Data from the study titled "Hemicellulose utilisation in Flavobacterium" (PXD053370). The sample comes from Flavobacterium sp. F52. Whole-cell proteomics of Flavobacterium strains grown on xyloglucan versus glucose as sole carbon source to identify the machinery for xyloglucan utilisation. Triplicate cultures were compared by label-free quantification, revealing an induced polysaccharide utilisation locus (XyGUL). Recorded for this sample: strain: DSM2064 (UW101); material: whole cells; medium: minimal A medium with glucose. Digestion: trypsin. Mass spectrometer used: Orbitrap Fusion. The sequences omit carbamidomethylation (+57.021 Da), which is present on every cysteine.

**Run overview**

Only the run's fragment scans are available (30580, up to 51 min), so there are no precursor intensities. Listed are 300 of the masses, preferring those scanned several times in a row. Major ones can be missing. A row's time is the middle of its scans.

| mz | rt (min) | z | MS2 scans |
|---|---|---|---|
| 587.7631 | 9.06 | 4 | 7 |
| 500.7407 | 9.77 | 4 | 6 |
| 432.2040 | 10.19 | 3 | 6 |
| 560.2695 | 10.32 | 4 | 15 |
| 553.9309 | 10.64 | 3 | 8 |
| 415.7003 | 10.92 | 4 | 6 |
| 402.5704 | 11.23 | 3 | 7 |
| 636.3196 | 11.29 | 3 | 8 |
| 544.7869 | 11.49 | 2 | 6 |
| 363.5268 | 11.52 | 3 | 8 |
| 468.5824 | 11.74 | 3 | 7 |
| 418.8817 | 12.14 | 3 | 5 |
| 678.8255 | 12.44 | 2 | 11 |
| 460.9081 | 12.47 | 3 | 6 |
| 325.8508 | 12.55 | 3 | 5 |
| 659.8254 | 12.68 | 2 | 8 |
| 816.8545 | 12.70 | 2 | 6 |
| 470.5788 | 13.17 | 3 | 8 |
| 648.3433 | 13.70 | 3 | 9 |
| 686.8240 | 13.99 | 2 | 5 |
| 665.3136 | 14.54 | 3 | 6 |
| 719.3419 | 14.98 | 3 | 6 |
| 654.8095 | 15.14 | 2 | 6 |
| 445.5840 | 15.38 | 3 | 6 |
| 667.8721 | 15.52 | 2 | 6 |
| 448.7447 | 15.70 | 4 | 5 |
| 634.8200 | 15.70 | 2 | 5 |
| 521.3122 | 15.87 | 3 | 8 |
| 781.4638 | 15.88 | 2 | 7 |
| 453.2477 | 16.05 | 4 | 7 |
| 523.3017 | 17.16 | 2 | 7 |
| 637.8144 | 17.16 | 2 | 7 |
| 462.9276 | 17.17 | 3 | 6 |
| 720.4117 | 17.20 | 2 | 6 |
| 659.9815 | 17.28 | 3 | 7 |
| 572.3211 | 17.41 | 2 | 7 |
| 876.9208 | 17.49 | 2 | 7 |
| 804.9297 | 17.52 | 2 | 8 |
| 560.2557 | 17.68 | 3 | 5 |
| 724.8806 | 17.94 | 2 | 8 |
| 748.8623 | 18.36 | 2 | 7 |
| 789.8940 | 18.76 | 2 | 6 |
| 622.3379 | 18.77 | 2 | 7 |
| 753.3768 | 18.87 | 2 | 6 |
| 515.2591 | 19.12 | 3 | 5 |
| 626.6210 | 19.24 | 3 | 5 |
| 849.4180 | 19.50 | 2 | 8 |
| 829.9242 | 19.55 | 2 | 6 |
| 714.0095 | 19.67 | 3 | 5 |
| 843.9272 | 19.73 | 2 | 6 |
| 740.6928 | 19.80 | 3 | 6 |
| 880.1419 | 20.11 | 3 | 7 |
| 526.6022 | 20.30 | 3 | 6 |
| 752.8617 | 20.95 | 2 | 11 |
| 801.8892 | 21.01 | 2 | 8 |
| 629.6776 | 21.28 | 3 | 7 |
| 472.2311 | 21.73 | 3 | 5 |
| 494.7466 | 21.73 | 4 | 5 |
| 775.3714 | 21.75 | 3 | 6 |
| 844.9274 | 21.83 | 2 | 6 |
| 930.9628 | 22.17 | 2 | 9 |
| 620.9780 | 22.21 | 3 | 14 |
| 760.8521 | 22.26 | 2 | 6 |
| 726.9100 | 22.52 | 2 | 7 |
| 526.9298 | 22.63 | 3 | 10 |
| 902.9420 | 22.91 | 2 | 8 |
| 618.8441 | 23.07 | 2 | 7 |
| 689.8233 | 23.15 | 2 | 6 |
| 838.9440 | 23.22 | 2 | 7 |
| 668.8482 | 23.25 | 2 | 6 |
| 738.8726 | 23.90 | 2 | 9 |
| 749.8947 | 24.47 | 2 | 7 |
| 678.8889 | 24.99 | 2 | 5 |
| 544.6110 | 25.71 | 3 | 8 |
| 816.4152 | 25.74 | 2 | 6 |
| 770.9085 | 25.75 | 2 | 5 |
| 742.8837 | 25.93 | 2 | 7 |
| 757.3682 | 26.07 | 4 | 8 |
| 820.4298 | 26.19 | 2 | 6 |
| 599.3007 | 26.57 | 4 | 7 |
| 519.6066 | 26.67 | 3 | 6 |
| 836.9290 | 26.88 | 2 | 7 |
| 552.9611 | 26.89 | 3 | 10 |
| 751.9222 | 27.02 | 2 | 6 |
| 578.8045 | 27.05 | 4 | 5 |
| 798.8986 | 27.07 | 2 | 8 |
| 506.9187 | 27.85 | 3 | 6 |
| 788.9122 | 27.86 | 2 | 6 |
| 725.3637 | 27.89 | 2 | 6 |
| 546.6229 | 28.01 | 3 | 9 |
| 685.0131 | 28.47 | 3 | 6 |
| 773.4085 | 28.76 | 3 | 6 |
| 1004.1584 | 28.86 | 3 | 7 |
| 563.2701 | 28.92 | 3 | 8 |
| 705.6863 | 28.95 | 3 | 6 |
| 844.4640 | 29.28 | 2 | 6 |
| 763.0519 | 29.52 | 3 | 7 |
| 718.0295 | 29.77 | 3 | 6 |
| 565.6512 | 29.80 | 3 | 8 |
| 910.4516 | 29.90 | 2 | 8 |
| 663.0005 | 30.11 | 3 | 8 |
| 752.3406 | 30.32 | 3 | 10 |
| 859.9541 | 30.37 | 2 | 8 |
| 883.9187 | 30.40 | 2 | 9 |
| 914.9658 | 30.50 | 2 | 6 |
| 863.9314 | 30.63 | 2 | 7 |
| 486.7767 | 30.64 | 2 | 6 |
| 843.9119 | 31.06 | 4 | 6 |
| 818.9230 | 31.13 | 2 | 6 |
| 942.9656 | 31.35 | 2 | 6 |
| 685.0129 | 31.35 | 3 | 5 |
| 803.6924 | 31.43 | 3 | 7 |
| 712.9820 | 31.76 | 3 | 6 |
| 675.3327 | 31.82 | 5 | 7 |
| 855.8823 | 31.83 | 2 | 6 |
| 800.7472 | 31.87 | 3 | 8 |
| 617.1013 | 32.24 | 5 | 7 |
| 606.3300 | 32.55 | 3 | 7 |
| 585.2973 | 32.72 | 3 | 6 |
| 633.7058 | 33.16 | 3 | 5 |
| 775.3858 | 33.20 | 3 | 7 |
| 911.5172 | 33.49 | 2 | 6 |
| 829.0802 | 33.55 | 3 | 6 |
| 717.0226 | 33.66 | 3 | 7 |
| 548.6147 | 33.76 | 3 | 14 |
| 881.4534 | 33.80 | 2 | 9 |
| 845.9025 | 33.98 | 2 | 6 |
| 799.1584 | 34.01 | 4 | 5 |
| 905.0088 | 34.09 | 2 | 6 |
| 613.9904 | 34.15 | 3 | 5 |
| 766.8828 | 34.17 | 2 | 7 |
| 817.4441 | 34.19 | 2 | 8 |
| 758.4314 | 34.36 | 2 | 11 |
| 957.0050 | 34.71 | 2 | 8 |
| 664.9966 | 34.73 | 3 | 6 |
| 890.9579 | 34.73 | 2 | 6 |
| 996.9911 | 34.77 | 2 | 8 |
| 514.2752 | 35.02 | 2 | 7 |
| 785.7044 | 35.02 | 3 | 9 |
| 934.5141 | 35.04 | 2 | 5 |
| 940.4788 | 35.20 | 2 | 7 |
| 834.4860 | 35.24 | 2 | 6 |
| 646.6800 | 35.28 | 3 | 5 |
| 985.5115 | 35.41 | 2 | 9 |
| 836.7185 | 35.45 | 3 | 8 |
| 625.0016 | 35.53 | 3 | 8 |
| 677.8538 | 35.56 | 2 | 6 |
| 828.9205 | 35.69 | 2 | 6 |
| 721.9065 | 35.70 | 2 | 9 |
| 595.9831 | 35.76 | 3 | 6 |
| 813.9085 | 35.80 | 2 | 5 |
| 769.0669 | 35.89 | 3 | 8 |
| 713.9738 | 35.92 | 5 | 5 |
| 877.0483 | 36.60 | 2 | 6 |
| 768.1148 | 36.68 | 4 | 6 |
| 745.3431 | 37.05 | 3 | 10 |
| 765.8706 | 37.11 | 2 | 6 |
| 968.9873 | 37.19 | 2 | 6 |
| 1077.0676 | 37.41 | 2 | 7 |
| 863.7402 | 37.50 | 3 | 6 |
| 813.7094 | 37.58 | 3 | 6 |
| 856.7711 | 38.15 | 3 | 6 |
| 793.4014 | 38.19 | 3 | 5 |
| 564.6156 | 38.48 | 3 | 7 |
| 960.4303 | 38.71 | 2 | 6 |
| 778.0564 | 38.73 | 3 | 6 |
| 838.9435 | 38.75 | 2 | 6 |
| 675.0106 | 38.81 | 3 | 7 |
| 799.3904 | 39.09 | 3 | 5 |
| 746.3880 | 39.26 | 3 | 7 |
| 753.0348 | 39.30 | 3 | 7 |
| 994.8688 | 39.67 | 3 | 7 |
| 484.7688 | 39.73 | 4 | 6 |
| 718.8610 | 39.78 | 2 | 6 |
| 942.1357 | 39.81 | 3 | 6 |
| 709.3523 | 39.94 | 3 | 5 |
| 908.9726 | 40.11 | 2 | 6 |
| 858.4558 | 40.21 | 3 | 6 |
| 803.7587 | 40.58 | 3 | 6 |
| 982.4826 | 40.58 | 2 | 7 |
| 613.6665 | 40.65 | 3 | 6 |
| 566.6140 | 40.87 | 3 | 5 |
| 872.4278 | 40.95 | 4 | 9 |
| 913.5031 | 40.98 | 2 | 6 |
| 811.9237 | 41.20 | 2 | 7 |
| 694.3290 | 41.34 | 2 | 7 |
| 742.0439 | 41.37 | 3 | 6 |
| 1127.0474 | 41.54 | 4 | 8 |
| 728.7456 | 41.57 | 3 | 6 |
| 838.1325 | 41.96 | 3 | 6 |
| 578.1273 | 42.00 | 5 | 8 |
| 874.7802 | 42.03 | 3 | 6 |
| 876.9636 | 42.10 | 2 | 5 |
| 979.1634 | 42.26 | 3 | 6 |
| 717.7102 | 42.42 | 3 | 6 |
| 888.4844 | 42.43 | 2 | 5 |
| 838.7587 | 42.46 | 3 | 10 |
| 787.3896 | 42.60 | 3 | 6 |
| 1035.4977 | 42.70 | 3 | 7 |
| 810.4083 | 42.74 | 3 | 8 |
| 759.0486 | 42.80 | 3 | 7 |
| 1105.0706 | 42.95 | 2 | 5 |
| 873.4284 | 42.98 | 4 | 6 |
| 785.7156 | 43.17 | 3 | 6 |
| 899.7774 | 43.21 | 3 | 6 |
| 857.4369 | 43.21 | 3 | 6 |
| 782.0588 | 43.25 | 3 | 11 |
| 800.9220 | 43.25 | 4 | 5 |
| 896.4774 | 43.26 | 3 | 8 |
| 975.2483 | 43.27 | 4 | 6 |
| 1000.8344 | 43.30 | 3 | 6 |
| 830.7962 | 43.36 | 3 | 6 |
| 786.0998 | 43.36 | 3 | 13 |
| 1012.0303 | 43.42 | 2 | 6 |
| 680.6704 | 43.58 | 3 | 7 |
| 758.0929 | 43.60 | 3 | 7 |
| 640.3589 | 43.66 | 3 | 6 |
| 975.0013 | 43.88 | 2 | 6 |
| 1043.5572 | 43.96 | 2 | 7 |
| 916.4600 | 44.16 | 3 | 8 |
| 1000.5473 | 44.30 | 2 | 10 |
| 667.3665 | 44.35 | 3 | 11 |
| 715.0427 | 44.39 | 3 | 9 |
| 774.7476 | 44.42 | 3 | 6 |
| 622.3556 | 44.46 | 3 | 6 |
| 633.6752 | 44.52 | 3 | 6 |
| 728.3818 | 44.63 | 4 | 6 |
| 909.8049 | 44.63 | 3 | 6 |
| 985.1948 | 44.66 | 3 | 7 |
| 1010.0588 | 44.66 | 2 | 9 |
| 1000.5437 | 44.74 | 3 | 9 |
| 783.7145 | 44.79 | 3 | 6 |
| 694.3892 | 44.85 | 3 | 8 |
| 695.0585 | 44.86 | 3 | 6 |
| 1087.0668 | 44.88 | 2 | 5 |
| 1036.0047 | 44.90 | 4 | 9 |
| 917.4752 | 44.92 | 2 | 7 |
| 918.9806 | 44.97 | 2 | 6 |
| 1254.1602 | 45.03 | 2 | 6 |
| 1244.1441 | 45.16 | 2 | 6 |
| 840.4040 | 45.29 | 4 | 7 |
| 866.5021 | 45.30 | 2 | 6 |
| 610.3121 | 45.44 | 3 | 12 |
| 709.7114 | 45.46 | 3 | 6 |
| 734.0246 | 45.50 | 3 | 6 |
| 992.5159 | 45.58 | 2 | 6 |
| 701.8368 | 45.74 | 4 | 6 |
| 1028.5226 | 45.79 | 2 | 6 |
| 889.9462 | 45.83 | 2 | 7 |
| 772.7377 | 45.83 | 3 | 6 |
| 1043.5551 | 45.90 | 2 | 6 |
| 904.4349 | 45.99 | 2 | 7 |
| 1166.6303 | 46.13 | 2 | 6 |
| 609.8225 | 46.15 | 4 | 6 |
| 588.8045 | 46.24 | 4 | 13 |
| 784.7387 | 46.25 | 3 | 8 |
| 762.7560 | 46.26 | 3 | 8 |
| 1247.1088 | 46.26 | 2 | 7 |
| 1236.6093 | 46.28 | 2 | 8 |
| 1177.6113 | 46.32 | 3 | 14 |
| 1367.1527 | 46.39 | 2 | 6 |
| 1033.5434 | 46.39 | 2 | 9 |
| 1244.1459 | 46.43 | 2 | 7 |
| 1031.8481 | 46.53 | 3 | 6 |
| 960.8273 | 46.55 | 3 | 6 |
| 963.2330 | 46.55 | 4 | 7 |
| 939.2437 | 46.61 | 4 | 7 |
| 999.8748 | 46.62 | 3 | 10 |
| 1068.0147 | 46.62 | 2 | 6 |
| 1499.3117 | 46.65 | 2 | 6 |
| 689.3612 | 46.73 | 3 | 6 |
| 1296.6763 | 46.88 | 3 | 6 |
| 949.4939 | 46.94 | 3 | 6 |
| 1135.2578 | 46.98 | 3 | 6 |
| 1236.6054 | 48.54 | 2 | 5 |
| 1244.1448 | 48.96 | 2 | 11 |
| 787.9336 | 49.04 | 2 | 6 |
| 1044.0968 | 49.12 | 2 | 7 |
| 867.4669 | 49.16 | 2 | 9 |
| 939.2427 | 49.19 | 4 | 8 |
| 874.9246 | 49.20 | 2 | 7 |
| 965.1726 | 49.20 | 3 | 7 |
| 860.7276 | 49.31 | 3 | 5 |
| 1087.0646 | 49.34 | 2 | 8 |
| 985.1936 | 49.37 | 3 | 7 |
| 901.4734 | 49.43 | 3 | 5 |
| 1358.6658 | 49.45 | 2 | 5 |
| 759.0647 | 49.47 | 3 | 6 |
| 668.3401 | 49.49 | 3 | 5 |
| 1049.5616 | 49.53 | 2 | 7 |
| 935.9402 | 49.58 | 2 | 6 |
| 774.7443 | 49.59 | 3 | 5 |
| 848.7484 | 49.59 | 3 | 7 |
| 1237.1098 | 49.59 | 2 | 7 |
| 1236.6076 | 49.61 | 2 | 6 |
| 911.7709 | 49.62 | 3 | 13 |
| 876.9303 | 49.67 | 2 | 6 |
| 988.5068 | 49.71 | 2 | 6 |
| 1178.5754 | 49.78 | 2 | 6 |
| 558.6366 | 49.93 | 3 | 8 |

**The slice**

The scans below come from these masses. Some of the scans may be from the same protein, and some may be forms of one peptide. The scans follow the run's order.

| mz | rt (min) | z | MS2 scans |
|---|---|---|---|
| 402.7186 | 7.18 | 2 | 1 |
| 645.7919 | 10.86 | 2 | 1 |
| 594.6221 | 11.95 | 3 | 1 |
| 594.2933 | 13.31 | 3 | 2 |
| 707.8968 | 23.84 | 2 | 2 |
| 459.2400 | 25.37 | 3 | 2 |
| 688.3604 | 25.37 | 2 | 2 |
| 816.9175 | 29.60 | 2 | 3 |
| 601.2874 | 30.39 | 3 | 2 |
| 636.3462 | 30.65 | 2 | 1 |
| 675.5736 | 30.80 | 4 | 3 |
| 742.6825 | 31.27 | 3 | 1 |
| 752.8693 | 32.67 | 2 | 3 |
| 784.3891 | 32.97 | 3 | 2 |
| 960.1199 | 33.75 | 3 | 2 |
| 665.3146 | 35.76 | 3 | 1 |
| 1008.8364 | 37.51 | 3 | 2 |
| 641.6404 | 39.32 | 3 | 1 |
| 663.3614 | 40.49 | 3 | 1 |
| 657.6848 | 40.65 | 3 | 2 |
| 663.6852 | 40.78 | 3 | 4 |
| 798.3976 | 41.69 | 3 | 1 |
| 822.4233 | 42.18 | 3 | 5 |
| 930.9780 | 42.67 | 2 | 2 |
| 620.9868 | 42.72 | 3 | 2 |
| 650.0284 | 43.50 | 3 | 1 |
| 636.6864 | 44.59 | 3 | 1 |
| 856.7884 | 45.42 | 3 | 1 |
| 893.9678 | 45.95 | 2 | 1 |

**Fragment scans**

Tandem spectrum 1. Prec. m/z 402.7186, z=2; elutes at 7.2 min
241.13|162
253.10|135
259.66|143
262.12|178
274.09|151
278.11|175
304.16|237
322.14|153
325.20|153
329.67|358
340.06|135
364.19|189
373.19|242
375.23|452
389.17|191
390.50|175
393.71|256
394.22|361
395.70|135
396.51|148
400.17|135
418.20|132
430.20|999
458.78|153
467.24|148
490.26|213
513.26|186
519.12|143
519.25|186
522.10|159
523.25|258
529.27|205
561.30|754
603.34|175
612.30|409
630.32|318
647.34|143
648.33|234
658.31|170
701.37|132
Interpretation: SRADVTR (0.99)
Annotated peaks: 375.23: y3, 393.71: precursor-H2O 2+, 430.20: b4, 490.26: y4, 529.27: b5, 561.30: y5, 612.30: b6-H2O, 630.32: b6

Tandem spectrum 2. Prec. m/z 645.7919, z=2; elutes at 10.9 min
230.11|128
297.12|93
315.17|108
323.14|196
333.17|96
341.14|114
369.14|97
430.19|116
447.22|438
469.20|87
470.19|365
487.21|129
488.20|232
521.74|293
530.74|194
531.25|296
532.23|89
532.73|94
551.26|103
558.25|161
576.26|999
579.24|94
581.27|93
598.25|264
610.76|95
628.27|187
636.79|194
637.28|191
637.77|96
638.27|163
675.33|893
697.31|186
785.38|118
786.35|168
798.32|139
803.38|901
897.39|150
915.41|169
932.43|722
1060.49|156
Interpretation: ETQEQVENEGK (0.99)
Source protein: Carboxyl-terminal processing protease (prc_2, A0AAC9GHC2, Flavobacterium anhuiense)
Annotated peaks: 230.11: int(TQ), 315.17: y3-H2O, 333.17: y3, 341.14: b3-H2O, 430.19: y4-NH3, 447.22: y4, 470.19: b4-H2O, 487.21: int(TQEQ), 488.20: b4, 521.74: y9-H2O 2+, 530.74: y9 2+, 558.25: y5-H2O, 576.26: y5, 581.27: y10 2+, 598.25: b5-H2O, 636.79: precursor-H2O 2+, 637.28: precursor-NH3 2+, 675.33: y6, 697.31: b6-H2O, 785.38: y7-H2O, 786.35: y7-NH3, 803.38: y7, 915.41: y8-NH3, 932.43: y8, 1060.49: y9

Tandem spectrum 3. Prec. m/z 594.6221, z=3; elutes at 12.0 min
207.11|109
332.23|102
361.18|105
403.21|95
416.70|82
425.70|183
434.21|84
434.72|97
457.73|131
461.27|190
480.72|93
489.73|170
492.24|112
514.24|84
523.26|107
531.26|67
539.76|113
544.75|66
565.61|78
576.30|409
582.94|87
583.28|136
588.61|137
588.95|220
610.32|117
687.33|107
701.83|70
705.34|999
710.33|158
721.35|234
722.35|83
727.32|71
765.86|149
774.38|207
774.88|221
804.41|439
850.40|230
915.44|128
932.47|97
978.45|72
Interpretation: SFKETQEQVEN(+0.98)EGKK (0.99)
Source protein: Carboxyl-terminal processing protease (prc_2, A0AAC9GHC2, Flavobacterium anhuiense)
Annotated peaks: 207.11: a2, 332.23: y3, 361.18: b6 2+, 416.70: b7-H2O 2+, 425.70: b7 2+, 457.73: y8-H2O 2+, 461.27: y4, 480.72: b8-H2O 2+, 489.73: b8 2+, 492.24: b4, 531.26: y9 2+, 565.61: y14 3+, 576.30: y5, 588.61: precursor-H2O 3+, 588.95: precursor-NH3 3+, 687.33: y6-H2O, 705.34: y6, 710.33: y12 2+, 721.35: b6, 765.86: y13-NH3 2+, 774.38: y13 2+, 774.88: y13 2+ iso1, 804.41: y7, 850.40: b7, 915.44: y8-NH3, 932.47: y8, 978.45: b8

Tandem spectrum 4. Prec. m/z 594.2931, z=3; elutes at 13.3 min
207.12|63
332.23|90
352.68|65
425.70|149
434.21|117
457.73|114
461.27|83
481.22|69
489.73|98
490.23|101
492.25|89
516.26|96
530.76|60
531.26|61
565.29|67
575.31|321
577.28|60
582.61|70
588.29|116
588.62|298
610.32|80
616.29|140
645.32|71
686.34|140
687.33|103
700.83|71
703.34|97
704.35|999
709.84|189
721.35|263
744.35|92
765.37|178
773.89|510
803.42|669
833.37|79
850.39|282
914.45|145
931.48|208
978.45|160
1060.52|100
Compared with scan 3, the neutral mass is about 0.99 Da lighter. Recurring here: that scan's b4, b6, b7, b7 2+, b8, b8 2+, y3 and y4. Moved by the same mass, divided by the ion's charge: that scan's y5 to 575.31, y6 to 704.35, y7 to 803.42, y8 to 931.48, y9 2+ to 530.76.
Interpretation: SFKETQEQVENEGKK (0.99)
Source protein: Carboxyl-terminal processing protease (prc_2, A0AAC9GHC2, Flavobacterium anhuiense)
Annotated peaks: 332.23: y3, 352.68: y6 2+, 425.70: b7 2+, 457.73: y8-NH3 2+, 461.27: y4, 481.22: b8-NH3 2+, 489.73: b8 2+, 490.23: b8 2+ iso1, 492.25: b4, 516.26: y13 3+, 530.76: y9 2+, 531.26: y9 2+ iso1, 565.29: y14 3+, 575.31: y5, 588.29: precursor-H2O 3+, 588.62: precursor-NH3 3+, 645.32: y11 2+, 686.34: y6-H2O, 687.33: y6-NH3, 700.83: y12-H2O 2+, 703.34: b6-H2O, 704.35: y6, 709.84: y12 2+, 721.35: b6, 765.37: y13-NH3 2+, 773.89: y13 2+, 803.42: y7, 833.37: b7-NH3, 850.39: b7, 914.45: y8-NH3, 931.48: y8, 978.45: b8, 1060.52: y9

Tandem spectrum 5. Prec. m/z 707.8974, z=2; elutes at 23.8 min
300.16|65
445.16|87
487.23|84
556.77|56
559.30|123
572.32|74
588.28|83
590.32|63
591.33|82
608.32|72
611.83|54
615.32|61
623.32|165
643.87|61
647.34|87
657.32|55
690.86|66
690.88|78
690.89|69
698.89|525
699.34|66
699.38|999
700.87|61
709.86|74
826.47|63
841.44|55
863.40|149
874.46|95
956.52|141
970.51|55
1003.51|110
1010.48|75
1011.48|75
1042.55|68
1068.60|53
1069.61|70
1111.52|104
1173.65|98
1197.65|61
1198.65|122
Interpretation: QISVIREEIEAK (0.99)
Annotated peaks: 590.32: b10-H2O 2+, 643.87: y11 2+, 698.89: precursor-H2O 2+, 699.38: precursor-NH3 2+, 826.47: b7, 874.46: y7, 970.51: y8-NH3, 1068.60: b9, 1069.61: b9 iso1, 1173.65: y10, 1197.65: b10

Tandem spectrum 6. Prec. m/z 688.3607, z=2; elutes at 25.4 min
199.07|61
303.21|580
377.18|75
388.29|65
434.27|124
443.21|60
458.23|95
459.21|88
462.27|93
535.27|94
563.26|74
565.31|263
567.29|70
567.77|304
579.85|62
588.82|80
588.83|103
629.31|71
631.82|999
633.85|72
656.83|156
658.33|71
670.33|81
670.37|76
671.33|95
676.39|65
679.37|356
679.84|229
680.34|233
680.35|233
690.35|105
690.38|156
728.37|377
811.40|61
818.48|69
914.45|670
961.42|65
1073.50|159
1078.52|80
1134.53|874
Interpretation: IKGYWYFDKR (0.99)
Source protein: Gliding motility protein GldO (BB050_00766, A0A1G5KDD9, Flavobacterium anhuiense)
Annotated peaks: 303.21: y2, 434.27: a4, 462.27: b4, 535.27: int(KGYW), 565.31: y4, 567.77: y8 2+, 631.82: y9 2+, 679.84: precursor-NH3 2+, 680.34: precursor-NH3 2+ iso1, 680.35: precursor-NH3 2+ iso1, 728.37: y5, 811.40: b6, 914.45: y6, 1073.50: b8, 1134.53: y8

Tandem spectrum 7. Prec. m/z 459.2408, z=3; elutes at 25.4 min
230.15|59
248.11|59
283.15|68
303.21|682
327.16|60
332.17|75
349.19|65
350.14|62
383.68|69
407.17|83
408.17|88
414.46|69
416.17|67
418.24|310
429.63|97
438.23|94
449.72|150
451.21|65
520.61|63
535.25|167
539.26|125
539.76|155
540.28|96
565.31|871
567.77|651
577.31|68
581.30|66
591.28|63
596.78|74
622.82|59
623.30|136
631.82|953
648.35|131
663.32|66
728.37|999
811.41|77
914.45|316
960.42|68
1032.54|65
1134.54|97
The same neutral mass as scan 6, at another charge and at about the same time. The peaks in common include that scan's b6, y2, y4, y5, y6, y8, y8 2+ and y9 2+.
Interpretation: IKGYWYFDKR (0.99)
Source protein: Gliding motility protein GldO (BB050_00766, A0A1G5KDD9, Flavobacterium anhuiense)
Annotated peaks: 283.15: y4 2+, 303.21: y2, 349.19: int(KGY), 407.17: int(GYW), 418.24: y3, 539.26: y7 2+, 565.31: y4, 567.77: y8 2+, 622.82: y9-H2O 2+, 623.30: y9-NH3 2+, 631.82: y9 2+, 648.35: b5, 728.37: y5, 811.41: b6, 914.45: y6, 1134.54: y8

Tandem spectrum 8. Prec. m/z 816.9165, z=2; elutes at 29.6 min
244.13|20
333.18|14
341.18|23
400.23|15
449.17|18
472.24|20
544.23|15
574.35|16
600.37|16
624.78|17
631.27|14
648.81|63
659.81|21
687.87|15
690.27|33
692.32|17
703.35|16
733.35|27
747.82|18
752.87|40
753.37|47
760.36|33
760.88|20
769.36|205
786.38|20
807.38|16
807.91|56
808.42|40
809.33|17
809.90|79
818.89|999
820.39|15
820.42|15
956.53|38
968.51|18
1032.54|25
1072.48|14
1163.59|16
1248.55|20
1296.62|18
Interpretation: KDDIETDIEELGKK (0.90)
Source protein: Diaminopimelate decarboxylase (lysA, A0ABY0LP54, Flavobacterium anhuiense)
Annotated peaks: 244.13: b2, 400.23: y7-NH3 2+, 472.24: b4, 574.35: y5, 752.87: y13 2+, 753.37: y13 2+ iso1, 807.91: precursor-H2O 2+, 808.42: precursor-NH3 2+, 1032.54: y9

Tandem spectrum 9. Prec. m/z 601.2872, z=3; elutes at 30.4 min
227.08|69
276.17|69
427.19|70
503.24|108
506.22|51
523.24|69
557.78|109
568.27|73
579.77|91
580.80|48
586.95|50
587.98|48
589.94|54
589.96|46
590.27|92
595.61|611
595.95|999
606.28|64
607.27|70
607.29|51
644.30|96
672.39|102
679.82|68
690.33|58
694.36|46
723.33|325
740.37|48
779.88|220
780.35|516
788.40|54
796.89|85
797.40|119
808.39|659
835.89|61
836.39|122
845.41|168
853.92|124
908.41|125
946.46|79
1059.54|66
Interpretation: WGLSAELHQPDYETR (0.99)
Source protein: Chromosomal replication initiator protein DnaA (dnaA, A0A1G5I4A6, Flavobacterium anhuiense)
Annotated peaks: 276.17: y2, 503.24: b9-NH3 2+, 523.24: y8 2+, 568.27: y4, 579.77: y9 2+, 595.61: precursor-NH3 3+, 595.95: precursor-NH3 3+ iso1, 644.30: b6, 679.82: y11 2+, 723.33: y12 2+, 779.88: y13 2+, 780.35: y6, 808.39: y14 2+, 908.41: y7

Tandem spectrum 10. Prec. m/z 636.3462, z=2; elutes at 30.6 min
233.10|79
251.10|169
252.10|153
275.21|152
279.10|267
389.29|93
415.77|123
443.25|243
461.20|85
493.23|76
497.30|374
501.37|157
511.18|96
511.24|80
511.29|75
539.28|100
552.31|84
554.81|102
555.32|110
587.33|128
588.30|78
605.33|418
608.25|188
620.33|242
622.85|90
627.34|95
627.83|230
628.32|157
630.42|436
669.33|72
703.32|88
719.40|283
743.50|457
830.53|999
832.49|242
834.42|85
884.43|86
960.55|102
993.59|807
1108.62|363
Interpretation: YDYSLELLKK (0.99)
Annotated peaks: 251.10: a2, 275.21: y2, 279.10: b2, 415.77: y7 2+, 493.23: int(YSLE), 497.30: y8 2+, 501.37: y4, 511.18: b4-H2O, 554.81: y9 2+, 555.32: y9 2+ iso1, 627.34: precursor-H2O 2+, 627.83: precursor-NH3 2+, 630.42: y5, 743.50: y6, 830.53: y7, 993.59: y8, 1108.62: y9

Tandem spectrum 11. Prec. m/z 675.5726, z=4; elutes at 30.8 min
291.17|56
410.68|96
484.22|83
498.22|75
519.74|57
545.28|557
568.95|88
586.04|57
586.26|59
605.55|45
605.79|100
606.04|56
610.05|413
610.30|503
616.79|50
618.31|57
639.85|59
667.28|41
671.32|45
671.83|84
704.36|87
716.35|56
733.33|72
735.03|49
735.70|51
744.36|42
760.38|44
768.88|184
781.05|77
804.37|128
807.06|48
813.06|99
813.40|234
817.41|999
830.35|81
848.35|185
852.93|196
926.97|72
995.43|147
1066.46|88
Interpretation: FDPHTSYFAPEEKDRFDVNISGK (0.90)
Source protein: Carboxyl-terminal processing protease (prc_2, A0AAC9GHC2, Flavobacterium anhuiense)
Annotated peaks: 291.17: y3, 498.22: b8 2+, 545.28: y14 3+, 568.95: y15 3+, 586.26: int(PHTSY), 610.05: y21 4+, 610.30: y21 4+ iso1, 639.85: y11 2+, 667.28: b6-H2O, 671.32: precursor-NH3 4+, 704.36: y12 2+, 733.33: int(PHTSYF), 735.03: y19 3+, 768.88: y13 2+, 813.06: y21 3+, 813.40: y21 3+ iso1, 817.41: y14 2+, 830.35: b7-H2O, 848.35: b7, 852.93: y15 2+, 995.43: b8, 1066.46: b9

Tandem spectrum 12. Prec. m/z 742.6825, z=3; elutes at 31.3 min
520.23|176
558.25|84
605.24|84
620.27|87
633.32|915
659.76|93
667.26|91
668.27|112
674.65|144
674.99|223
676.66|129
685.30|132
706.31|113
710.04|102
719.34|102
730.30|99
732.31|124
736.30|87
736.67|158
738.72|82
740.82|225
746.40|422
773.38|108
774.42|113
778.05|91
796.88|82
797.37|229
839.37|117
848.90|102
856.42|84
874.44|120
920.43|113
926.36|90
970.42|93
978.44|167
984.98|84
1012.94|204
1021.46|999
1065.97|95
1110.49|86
Interpretation: AISDYMKDN(+0.98)AQNQLLESER (0.75) or AISDYMKDNAQN(+0.98)QLLESER (0.05)
These differ only in where the modification sits.
Source protein: Gliding motility protein GldO (BB050_00766, A0A1G5KDD9, Flavobacterium anhuiense), if the peptide is right
Annotated peaks, assuming the first: 520.23: y4, 633.32: y5, 668.27: b12-NH3 2+, 732.31: b13-NH3 2+, 736.67: precursor-H2O 3+, 740.82: b13 2+, 746.40: y6, 773.38: y13 2+, 797.37: b14 2+, 920.43: y15 2+, 1012.94: y17-NH3 2+, 1021.46: y17 2+, 1110.49: b10

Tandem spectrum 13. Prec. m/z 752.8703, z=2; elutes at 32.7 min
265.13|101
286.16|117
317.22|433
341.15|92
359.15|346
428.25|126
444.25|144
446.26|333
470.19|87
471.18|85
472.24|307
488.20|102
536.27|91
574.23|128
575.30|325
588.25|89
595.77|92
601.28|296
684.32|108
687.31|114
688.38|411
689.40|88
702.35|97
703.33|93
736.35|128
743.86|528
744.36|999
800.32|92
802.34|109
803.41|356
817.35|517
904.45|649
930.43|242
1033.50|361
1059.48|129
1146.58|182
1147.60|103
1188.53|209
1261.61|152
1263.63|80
Against scan 8, the neutral mass is about 128.09 Da lighter. Recurring here: that scan's b4. Moved by the same mass: that scan's y5 to 446.26 (y4 here), y9 to 904.45 (y8 here).
Interpretation: KDDIETDIEELGK (0.99)
Source protein: Diaminopimelate decarboxylase (lysA, A0ABY0LP54, Flavobacterium anhuiense)
Annotated peaks: 317.22: y3, 341.15: b3-H2O, 359.15: b3, 428.25: y4-H2O, 446.26: y4, 472.24: b4, 575.30: y5, 601.28: b5, 684.32: b6-H2O, 688.38: y6, 743.86: precursor-H2O 2+, 744.36: precursor-NH3 2+, 800.32: b7-NH3, 803.41: y7, 817.35: b7, 904.45: y8, 930.43: b8, 1033.50: y9, 1059.48: b9, 1146.58: y10, 1188.53: b10, 1261.61: y11

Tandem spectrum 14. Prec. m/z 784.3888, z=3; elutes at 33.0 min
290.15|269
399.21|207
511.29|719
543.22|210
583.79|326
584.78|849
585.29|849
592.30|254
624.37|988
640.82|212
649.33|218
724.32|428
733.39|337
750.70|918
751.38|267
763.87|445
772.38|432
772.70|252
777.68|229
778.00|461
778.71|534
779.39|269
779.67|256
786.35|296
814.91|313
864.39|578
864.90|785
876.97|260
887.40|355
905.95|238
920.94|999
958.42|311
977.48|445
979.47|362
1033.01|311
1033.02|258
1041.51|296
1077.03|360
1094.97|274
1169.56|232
Interpretation: TPAQLISDNDKPLAYGYVDDR (0.98)
Source protein: Gliding motility protein GldO (BB050_00766, A0A1G5KDD9, Flavobacterium anhuiense)
Annotated peaks: 290.15: y2, 511.29: b5, 583.79: b11-NH3 2+, 584.78: y10 2+, 585.29: y10 2+ iso1, 592.30: b11 2+, 624.37: b6, 640.82: b12 2+, 724.32: y6, 750.70: y20 3+, 778.71: precursor-NH3 3+, 864.39: y15 2+, 864.90: y15 2+ iso1, 887.40: y7, 920.94: y16 2+, 958.42: y8, 977.48: y17 2+, 1041.51: y18 2+, 1077.03: y19 2+

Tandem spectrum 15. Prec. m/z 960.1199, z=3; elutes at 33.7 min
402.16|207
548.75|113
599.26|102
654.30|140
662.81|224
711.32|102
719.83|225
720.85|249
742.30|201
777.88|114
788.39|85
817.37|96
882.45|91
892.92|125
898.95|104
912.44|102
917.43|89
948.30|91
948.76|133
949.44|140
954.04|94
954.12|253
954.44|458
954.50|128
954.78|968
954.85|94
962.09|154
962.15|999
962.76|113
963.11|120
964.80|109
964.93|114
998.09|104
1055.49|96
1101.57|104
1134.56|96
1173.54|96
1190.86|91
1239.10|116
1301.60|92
Interpretation: QTGDPNEPTREVNPNEFALDGSYSLK (0.90)
Annotated peaks: 402.16: b4, 548.75: b10 2+, 654.30: b12-NH3 2+, 662.81: b12 2+, 711.32: b13-NH3 2+, 719.83: b13 2+, 720.85: y13 2+, 742.30: b7, 777.88: y14 2+, 882.45: y8, 917.43: y25 3+, 954.12: precursor-H2O 3+, 954.44: precursor-NH3 3+, 954.78: precursor-NH3 3+ iso1, 1055.49: b19 2+, 1239.10: y22 2+

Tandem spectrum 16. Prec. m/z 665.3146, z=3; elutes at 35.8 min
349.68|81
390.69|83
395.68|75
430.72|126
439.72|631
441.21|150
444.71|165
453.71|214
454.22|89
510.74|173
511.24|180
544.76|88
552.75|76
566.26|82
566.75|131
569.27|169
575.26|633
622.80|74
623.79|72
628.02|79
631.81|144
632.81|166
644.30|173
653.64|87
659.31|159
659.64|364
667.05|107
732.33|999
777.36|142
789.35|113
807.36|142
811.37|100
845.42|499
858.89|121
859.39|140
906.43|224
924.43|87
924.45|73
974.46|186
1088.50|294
Interpretation: ERKDDYVNELYQYMK (0.99)
Source protein: tRNA--hydroxylase (NU08_1981, A0A444VZZ5, Flavobacterium anhuiense)
Annotated peaks: 441.21: y3, 444.71: b7-H2O 2+, 453.71: b7 2+, 510.74: b8 2+, 544.76: y8 2+, 566.26: b9-H2O 2+, 566.75: b9-NH3 2+, 569.27: y4, 575.26: b9 2+, 622.80: b10-H2O 2+, 631.81: b10 2+, 644.30: b5, 659.31: precursor-H2O 3+, 659.64: precursor-NH3 3+, 732.33: y5, 777.36: b12 2+, 789.35: b6-H2O, 807.36: b6, 845.42: y6, 858.89: b13 2+, 859.39: b13 2+ iso1, 906.43: b7, 924.43: b14 2+, 974.46: y7, 1088.50: y8

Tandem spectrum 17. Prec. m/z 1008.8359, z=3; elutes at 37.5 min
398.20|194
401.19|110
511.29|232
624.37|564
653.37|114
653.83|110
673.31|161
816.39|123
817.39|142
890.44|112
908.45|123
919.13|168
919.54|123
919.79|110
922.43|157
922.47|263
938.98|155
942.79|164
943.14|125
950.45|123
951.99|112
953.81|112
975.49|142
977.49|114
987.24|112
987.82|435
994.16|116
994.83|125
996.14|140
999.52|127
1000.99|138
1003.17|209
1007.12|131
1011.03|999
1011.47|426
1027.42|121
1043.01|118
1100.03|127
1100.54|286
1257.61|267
Compared with scan 14, the neutral mass is about 673.34 Da heavier. Shared peaks include scan 14's b5 and b6. Shifted by that mass, divided by the ion's charge: scan 14's y16 2+ to 1257.61 (y22 2+ here).
Interpretation: TPAQLISDNDKPLAYGYVDDRDILM(+15.99)GK (0.60)
Source protein: Gliding motility protein GldO (BB050_00766, A0A1G5KDD9, Flavobacterium anhuiense), if the peptide is right
Annotated peaks: 398.20: b4, 511.29: b5, 624.37: b6, 816.39: y14 2+, 919.13: y24 3+, 922.47: b9-H2O, 1003.17: precursor-NH3 3+, 1043.01: y18 2+, 1100.03: y19 2+, 1100.54: y19 2+ iso1, 1257.61: y22 2+

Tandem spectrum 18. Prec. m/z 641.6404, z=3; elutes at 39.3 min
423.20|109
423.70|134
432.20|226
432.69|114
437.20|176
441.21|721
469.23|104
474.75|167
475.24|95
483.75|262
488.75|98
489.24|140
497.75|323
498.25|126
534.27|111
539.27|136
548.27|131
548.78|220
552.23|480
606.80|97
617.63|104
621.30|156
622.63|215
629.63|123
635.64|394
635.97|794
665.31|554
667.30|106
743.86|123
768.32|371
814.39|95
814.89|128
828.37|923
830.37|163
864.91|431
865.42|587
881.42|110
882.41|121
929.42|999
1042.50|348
Interpretation: GHTDNDKLLTYLDMMR (0.99)
Annotated peaks: 432.20: b8-H2O 2+, 432.69: b8-NH3 2+, 437.20: y3, 441.21: b8 2+, 488.75: b9-H2O 2+, 497.75: b9 2+, 539.27: b10-H2O 2+, 548.27: b10 2+, 552.23: y4, 622.63: y15 3+, 635.64: precursor-H2O 3+, 635.97: precursor-NH3 3+, 665.31: y5, 743.86: b13 2+, 768.32: b7, 814.39: y13 2+, 814.89: y13 2+ iso1, 828.37: y6, 864.91: y14 2+, 865.42: y14 2+ iso1, 881.42: b8, 929.42: y7, 1042.50: y8

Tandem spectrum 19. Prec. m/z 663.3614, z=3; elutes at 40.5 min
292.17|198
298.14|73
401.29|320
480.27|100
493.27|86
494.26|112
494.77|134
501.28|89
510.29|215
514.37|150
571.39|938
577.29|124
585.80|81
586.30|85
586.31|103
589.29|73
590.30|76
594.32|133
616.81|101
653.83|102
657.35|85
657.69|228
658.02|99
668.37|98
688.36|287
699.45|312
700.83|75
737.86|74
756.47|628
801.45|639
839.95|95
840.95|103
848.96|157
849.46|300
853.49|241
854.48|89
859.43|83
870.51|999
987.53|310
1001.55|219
Interpretation: YKPAEVLWMNGQGILIR (0.99)
Source protein: Diaminopimelate decarboxylase (lysA, A0ABY0LP54, Flavobacterium anhuiense)
Annotated peaks: 292.17: b2, 298.14: int(PAE), 401.29: y3, 494.26: b8 2+, 494.77: b8 2+ iso1, 501.28: y9 2+, 510.29: int(PAEVL), 514.37: y4, 571.39: y5, 585.80: y10-NH3 2+, 586.30: y10-NH3 2+ iso1, 586.31: y10-NH3 2+ iso1, 589.29: b5, 594.32: y10 2+, 616.81: b10 2+, 657.69: precursor-NH3 3+, 688.36: b6, 699.45: y6, 700.83: b12-NH3 2+, 737.86: b13 2+, 756.47: y7, 801.45: b7, 839.95: y15-H2O 2+, 848.96: y15 2+, 849.46: y15 2+ iso1, 853.49: y8-NH3, 870.51: y8, 987.53: b8, 1001.55: y9

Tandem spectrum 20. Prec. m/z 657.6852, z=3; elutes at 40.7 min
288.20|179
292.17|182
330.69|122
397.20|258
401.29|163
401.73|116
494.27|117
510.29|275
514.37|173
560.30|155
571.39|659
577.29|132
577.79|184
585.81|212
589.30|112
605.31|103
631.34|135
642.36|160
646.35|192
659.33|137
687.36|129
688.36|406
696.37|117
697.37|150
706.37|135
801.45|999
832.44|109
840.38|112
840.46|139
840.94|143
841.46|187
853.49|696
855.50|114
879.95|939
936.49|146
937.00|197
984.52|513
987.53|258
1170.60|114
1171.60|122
Interpretation: YKPAEVLWMNGQ(-17.03)GILIR (0.45) or YKPAEVLWMN(-17.03)GQGILIR (0.25)
These differ only in where the modification sits.
Source protein: Diaminopimelate decarboxylase (lysA, A0ABY0LP54, Flavobacterium anhuiense), if the peptide is right
Annotated peaks, assuming the first: 288.20: y2, 292.17: b2, 397.20: int(PAEV), 401.29: y3, 494.27: b8 2+, 510.29: int(PAEVL), 514.37: y4, 571.39: y5, 577.29: y10-NH3 2+, 577.79: y10-NH3 2+ iso1, 585.81: y10 2+, 589.30: b5, 642.36: y11 2+, 688.36: b6, 696.37: int(PAEVLW), 801.45: b7, 853.49: y8, 984.52: y9, 987.53: b8, 1170.60: y10, 1171.60: y10 iso1

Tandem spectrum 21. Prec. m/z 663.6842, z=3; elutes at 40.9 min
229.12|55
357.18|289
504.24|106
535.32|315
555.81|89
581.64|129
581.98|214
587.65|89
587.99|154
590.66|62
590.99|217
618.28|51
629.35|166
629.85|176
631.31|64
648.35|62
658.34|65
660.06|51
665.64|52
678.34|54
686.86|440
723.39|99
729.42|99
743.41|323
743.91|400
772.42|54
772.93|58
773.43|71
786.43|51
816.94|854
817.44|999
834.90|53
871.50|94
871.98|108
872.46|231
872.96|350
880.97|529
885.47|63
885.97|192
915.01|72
Interpretation: DLQFLDFGSGFKVPYKK (0.99)
Source protein: Diaminopimelate decarboxylase (lysA, A0ABY0LP54, Flavobacterium anhuiense)
Annotated peaks: 229.12: b2, 357.18: b3, 504.24: b4, 535.32: y4, 555.81: y10 2+, 587.65: y15 3+, 587.99: y15 3+ iso1, 629.35: y11 2+, 629.85: y11 2+ iso1, 678.34: b12 2+, 686.86: y12 2+, 743.41: y13 2+, 743.91: y13 2+ iso1, 816.94: y14 2+, 817.44: y14 2+ iso1, 872.46: y15-NH3 2+, 872.96: y15-NH3 2+ iso1, 880.97: y15 2+

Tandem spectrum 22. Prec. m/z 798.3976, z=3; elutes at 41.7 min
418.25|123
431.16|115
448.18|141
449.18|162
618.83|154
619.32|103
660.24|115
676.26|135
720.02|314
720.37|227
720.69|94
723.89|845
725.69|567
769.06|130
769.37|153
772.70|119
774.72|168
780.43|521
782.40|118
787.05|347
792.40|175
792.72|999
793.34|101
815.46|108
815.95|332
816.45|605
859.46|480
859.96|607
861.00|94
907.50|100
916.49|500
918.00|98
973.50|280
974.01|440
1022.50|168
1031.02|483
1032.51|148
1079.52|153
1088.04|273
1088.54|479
Interpretation: AFNDNNSALPISFDQILN(+0.98)SRR (0.90) or AFNDNNSALPISFDQ(+0.98)ILNSRR (0.05)
These differ only in where the modification sits.
Source protein: Gliding motility protein GldO (BB050_00766, A0A1G5KDD9, Flavobacterium anhuiense)
Annotated peaks, assuming the first: 418.25: y3, 431.16: b4-NH3, 448.18: b4, 618.83: y10 2+, 676.26: b6, 723.89: y12 2+, 725.69: y19 3+, 774.72: y20 3+, 780.43: y13 2+, 792.40: precursor-H2O 3+, 792.72: precursor-NH3 3+, 815.95: y14 2+, 816.45: y14 2+ iso1, 859.46: y15 2+, 859.96: y15 2+ iso1, 916.49: y16 2+, 973.50: y17 2+, 974.01: y17 2+ iso1, 1022.50: y18-NH3 2+, 1031.02: y18 2+, 1079.52: y19-NH3 2+, 1088.04: y19 2+, 1088.54: y19 2+ iso1

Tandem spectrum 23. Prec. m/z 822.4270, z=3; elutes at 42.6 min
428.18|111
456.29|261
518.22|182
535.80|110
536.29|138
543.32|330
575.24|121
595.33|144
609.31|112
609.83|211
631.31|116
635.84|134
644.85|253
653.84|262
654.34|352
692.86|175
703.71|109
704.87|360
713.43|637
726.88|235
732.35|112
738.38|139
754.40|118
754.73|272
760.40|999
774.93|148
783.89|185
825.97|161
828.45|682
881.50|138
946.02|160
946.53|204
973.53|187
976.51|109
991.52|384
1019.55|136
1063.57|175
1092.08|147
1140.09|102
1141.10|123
Interpretation: ADPGSFELTKLPFAYDGLSPALR (0.90)
Annotated peaks: 428.18: b5, 456.29: y4, 518.22: int(PGSFE), 543.32: y5, 575.24: b6, 631.31: int(PGSFEL), 653.84: y12 2+, 654.34: y12 2+ iso1, 713.43: y7, 760.40: y21 3+, 828.45: y8, 881.50: y16 2+, 946.02: y17 2+, 991.52: y9, 1019.55: y18 2+, 1140.09: y21 2+

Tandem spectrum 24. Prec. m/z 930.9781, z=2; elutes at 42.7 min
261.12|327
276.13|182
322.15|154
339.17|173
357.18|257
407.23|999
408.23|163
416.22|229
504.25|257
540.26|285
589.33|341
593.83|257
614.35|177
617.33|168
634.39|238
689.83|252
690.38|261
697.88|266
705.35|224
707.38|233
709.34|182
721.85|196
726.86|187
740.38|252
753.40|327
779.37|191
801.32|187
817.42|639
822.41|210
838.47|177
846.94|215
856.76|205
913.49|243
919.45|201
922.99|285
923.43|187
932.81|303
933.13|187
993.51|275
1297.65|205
Relative to scan 21, the neutral mass is about 128.09 Da lighter. The peaks in common include scan 21's b3 and b4. Shifted by that mass: that scan's y4 to 407.23 (y3 here).
Interpretation: DLQFLDFGSGFKVPYK (0.90)
Source protein: Diaminopimelate decarboxylase (lysA, A0ABY0LP54, Flavobacterium anhuiense)
Annotated peaks: 339.17: b3-H2O, 357.18: b3, 407.23: y3, 504.25: b4, 617.33: b5, 634.39: y5, 838.47: y7

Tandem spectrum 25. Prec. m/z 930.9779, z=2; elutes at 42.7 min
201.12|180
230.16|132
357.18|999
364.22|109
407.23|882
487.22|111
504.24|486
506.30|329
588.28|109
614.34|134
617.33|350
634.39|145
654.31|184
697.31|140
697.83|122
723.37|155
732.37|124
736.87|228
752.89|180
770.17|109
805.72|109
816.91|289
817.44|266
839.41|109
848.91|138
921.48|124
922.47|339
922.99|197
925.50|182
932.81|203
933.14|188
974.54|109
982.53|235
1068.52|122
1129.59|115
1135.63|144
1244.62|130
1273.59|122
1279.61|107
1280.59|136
Same precursor as scan 24 and at about the same time. Shared peaks include scan 24's b3, b4, b5, y3 and y5.
Interpretation: DLQFLDFGSGFKVPYK (0.99)
Source protein: Diaminopimelate decarboxylase (lysA, A0ABY0LP54, Flavobacterium anhuiense)
Annotated peaks: 201.12: a2, 357.18: b3, 407.23: y3, 487.22: b4-NH3, 504.24: b4, 506.30: y4, 617.33: b5, 634.39: y5, 732.37: b6, 752.89: y13 2+, 816.91: y14 2+, 848.91: b15-H2O 2+, 922.47: precursor-NH3 2+, 925.50: y8, 982.53: y9, 1129.59: y10, 1244.62: y11

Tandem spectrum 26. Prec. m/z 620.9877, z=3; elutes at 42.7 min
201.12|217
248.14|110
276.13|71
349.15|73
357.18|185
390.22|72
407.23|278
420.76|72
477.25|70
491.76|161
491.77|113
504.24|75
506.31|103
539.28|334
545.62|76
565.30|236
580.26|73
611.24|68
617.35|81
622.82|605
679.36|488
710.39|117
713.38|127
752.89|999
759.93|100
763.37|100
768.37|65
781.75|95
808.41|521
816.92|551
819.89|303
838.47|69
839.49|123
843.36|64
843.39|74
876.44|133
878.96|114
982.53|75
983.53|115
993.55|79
Same neutral mass as scan 25, in a different charge state and at about the same time. Recurring here: scan 25's b3, b4, y3, y4, y9, y13 2+ and y14 2+.
Interpretation: DLQFLDFGSGFKVPYK (0.99)
Source protein: Diaminopimelate decarboxylase (lysA, A0ABY0LP54, Flavobacterium anhuiense)
Annotated peaks: 201.12: a2, 248.14: int(QF-CO), 276.13: int(QF), 349.15: int(FGSG), 357.18: b3, 407.23: y3, 491.77: y9 2+, 504.24: b4, 506.31: y4, 565.30: y10 2+, 622.82: y11 2+, 679.36: y12 2+, 752.89: y13 2+, 808.41: y14-NH3 2+, 816.92: y14 2+, 838.47: y7, 982.53: y9

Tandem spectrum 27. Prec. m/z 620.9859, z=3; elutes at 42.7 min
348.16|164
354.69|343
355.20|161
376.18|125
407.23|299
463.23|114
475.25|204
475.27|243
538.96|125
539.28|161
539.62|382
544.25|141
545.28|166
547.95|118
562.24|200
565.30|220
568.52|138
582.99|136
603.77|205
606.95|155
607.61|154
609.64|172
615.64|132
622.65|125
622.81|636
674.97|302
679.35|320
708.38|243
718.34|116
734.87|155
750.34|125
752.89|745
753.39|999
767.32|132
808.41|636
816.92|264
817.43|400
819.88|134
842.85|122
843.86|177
Same neutral mass as scan 25, at another charge and at about the same time. Shared peaks include that scan's y3, y13 2+ and y14 2+.
Interpretation: DLQFLDFGSGFKVPYK (0.90)
Source protein: Diaminopimelate decarboxylase (lysA, A0ABY0LP54, Flavobacterium anhuiense)
Annotated peaks: 376.18: int(FLD), 407.23: y3, 565.30: y10 2+, 622.81: y11 2+, 679.35: y12 2+, 752.89: y13 2+, 753.39: y13 2+ iso1, 808.41: y14-NH3 2+, 816.92: y14 2+, 817.43: y14 2+ iso1

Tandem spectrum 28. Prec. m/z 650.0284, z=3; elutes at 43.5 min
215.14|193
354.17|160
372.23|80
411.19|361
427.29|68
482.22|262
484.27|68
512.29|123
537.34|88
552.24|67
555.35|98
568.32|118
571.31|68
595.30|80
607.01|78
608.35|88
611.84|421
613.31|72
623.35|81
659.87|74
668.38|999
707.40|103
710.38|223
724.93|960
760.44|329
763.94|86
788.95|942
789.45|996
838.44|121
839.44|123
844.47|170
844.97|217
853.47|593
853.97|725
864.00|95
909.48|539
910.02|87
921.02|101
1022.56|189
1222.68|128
Interpretation: ELEGAIISLIAQSSFNKK (0.99)
Source protein: Chromosomal replication initiator protein DnaA (dnaA, A0A1G5I4A6, Flavobacterium anhuiense)
Annotated peaks: 354.17: b3-H2O, 372.23: y3-NH3, 411.19: b4-H2O, 427.29: int(IISL), 482.22: b5-H2O, 568.32: y10 2+, 595.30: b6-H2O, 611.84: y11 2+, 613.31: b6, 623.35: y5, 659.87: y12-NH3 2+, 668.38: y12 2+, 710.38: y6, 724.93: y13 2+, 760.44: y14 2+, 788.95: y15 2+, 789.45: y15 2+ iso1, 838.44: y7, 839.44: y7 iso1, 844.47: y16-H2O 2+, 844.97: y16-NH3 2+, 853.47: y16 2+, 853.97: y16 2+ iso1, 909.48: y8, 910.02: y17 2+, 1022.56: y9, 1222.68: y11

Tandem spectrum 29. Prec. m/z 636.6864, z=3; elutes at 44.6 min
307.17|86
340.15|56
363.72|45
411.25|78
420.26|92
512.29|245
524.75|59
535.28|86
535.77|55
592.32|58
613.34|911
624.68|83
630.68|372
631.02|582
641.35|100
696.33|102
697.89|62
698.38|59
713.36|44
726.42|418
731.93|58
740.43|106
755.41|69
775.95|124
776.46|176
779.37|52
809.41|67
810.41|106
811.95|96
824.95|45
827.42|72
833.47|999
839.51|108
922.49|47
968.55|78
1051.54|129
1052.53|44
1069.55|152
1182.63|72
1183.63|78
Interpretation: EIDAERLLELITTHVR (0.99)
Annotated peaks: 307.17: y5 2+, 340.15: b3-H2O, 363.72: y6 2+, 411.25: y3, 420.26: y7 2+, 512.29: y4, 535.28: b9 2+, 613.34: y5, 630.68: precursor-H2O 3+, 631.02: precursor-NH3 3+, 696.33: b6-H2O, 726.42: y6, 740.43: y12 2+, 775.95: y13 2+, 776.46: y13 2+ iso1, 809.41: b7-H2O, 824.95: y14-NH3 2+, 827.42: b7, 833.47: y14 2+, 839.51: y7, 922.49: b8-H2O, 968.55: y8, 1051.54: b9-H2O, 1052.53: b9-NH3, 1069.55: b9, 1182.63: b10, 1183.63: b10 iso1

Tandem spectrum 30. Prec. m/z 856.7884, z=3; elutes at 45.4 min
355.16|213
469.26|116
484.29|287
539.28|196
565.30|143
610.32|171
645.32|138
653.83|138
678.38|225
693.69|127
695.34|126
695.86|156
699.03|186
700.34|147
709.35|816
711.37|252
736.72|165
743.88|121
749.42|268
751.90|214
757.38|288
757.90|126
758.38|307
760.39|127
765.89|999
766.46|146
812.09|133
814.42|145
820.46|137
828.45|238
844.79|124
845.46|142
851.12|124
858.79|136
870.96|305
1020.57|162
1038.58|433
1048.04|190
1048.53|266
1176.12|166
Interpretation: QAETFEDLLKNQIPLPQEIAATV (0.90)
Source protein: Diaminopimelate decarboxylase (lysA, A0ABY0LP54, Flavobacterium anhuiense)
Annotated peaks: 355.16: int(PQE), 484.29: int(LKNQ), 539.28: int(PQEIA), 565.30: int(PLPQE), 610.32: int(PQEIAA), 645.32: b11 2+, 678.38: int(PLPQEI), 700.34: b12-H2O 2+, 709.35: b12 2+, 757.38: b13-NH3 2+, 765.89: b13 2+, 814.42: b14 2+, 828.45: y8, 851.12: precursor-NH3 3+, 870.96: b15 2+, 1020.57: y10-H2O, 1038.58: y10, 1048.04: b18 2+, 1048.53: b18 2+ iso1, 1176.12: y21-H2O 2+

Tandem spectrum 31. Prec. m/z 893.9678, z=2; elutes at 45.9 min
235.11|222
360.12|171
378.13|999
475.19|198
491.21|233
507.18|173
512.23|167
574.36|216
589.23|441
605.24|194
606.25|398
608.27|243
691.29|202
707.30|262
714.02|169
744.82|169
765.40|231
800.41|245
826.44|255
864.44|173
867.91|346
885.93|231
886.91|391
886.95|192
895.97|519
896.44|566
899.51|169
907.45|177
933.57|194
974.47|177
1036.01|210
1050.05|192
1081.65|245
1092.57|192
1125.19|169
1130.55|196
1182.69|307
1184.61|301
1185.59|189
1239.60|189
Interpretation: YNDNVTFFVISIINK (0.90)
Annotated peaks: 507.18: b4, 574.36: y5, 589.23: b5-NH3, 606.25: b5, 707.30: b6, 933.57: y8

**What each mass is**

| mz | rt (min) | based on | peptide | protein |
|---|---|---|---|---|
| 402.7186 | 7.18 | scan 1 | SRADVTR | - |
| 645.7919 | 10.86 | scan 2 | ETQEQVENEGK | Carboxyl-terminal processing protease (A0AAC9GHC2) |
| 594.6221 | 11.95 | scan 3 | SFKETQEQVEN(+0.98)EGKK | Carboxyl-terminal processing protease (A0AAC9GHC2) |
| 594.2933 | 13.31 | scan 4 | SFKETQEQVENEGKK | Carboxyl-terminal processing protease (A0AAC9GHC2) |
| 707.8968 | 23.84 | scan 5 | QISVIREEIEAK | - |
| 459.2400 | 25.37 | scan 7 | IKGYWYFDKR | Gliding motility protein GldO (A0A1G5KDD9) |
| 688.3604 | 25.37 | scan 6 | IKGYWYFDKR | Gliding motility protein GldO (A0A1G5KDD9) |
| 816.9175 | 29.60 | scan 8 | KDDIETDIEELGKK | lysA |
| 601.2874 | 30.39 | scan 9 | WGLSAELHQPDYETR | dnaA |
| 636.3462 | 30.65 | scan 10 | YDYSLELLKK | - |
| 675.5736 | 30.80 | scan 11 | FDPHTSYFAPEEKDRFDVNISGK | Carboxyl-terminal processing protease (A0AAC9GHC2) |
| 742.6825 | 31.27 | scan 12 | AISDYMKDN(+0.98)AQNQLLESER (uncertain) | Gliding motility protein GldO (A0A1G5KDD9), if the peptide is right |
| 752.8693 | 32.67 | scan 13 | KDDIETDIEELGK | lysA |
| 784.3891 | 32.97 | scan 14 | TPAQLISDNDKPLAYGYVDDR | Gliding motility protein GldO (A0A1G5KDD9) |
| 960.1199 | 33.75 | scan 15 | QTGDPNEPTREVNPNEFALDGSYSLK | - |
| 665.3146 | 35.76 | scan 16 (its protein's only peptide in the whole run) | ERKDDYVNELYQYMK | tRNA--hydroxylase (A0A444VZZ5) (rests on one peptide) |
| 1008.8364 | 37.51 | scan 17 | TPAQLISDNDKPLAYGYVDDRDILM(+15.99)GK (uncertain) | Gliding motility protein GldO (A0A1G5KDD9), if the peptide is right |
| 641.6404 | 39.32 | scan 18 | GHTDNDKLLTYLDMMR | - |
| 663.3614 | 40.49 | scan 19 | YKPAEVLWMNGQGILIR | lysA |
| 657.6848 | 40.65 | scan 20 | YKPAEVLWMNGQ(-17.03)GILIR (only a guess) | lysA, if the peptide is right |
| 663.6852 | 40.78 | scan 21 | DLQFLDFGSGFKVPYKK | lysA |
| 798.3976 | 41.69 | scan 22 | AFNDNNSALPISFDQILN(+0.98)SRR (site uncertain) | Gliding motility protein GldO (A0A1G5KDD9) |
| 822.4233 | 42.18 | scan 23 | ADPGSFELTKLPFAYDGLSPALR | - |
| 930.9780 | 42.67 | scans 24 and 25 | DLQFLDFGSGFKVPYK | lysA |
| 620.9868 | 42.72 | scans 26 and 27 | DLQFLDFGSGFKVPYK | lysA |
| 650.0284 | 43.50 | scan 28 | ELEGAIISLIAQSSFNKK | dnaA |
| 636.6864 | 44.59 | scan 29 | EIDAERLLELITTHVR | - |
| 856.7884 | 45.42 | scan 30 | QAETFEDLLKNQIPLPQEIAATV | lysA |
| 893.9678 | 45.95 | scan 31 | YNDNVTFFVISIINK | - |

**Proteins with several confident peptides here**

- Scans 2, 3, 4 and 11: 3 peptides of Carboxyl-terminal processing protease (prc_2, A0AAC9GHC2, Flavobacterium anhuiense). These scans cover residues 244-266 and 635-649 of its 727 residues.
- Scans 6, 7, 14 and 22: 3 peptides of Gliding motility protein GldO (BB050_00766, A0A1G5KDD9, Flavobacterium anhuiense). These scans cover residues 38-58, 203-212 and 260-280 of its 329 residues. Scans 12 and 17 may belong here too.
- Scans 8, 13, 19, 21, 24, 25, 26, 27 and 30: 6 peptides of Diaminopimelate decarboxylase (lysA, A0ABY0LP54, Flavobacterium anhuiense). These scans cover residues 232-261 and 391-430 of its 430 residues. Scan 20 may belong here too.
- Scans 9 and 28: 2 peptides of Chromosomal replication initiator protein DnaA (dnaA, A0A1G5I4A6, Flavobacterium anhuiense). These scans cover residues 296-310 and 343-360 of its 475 residues.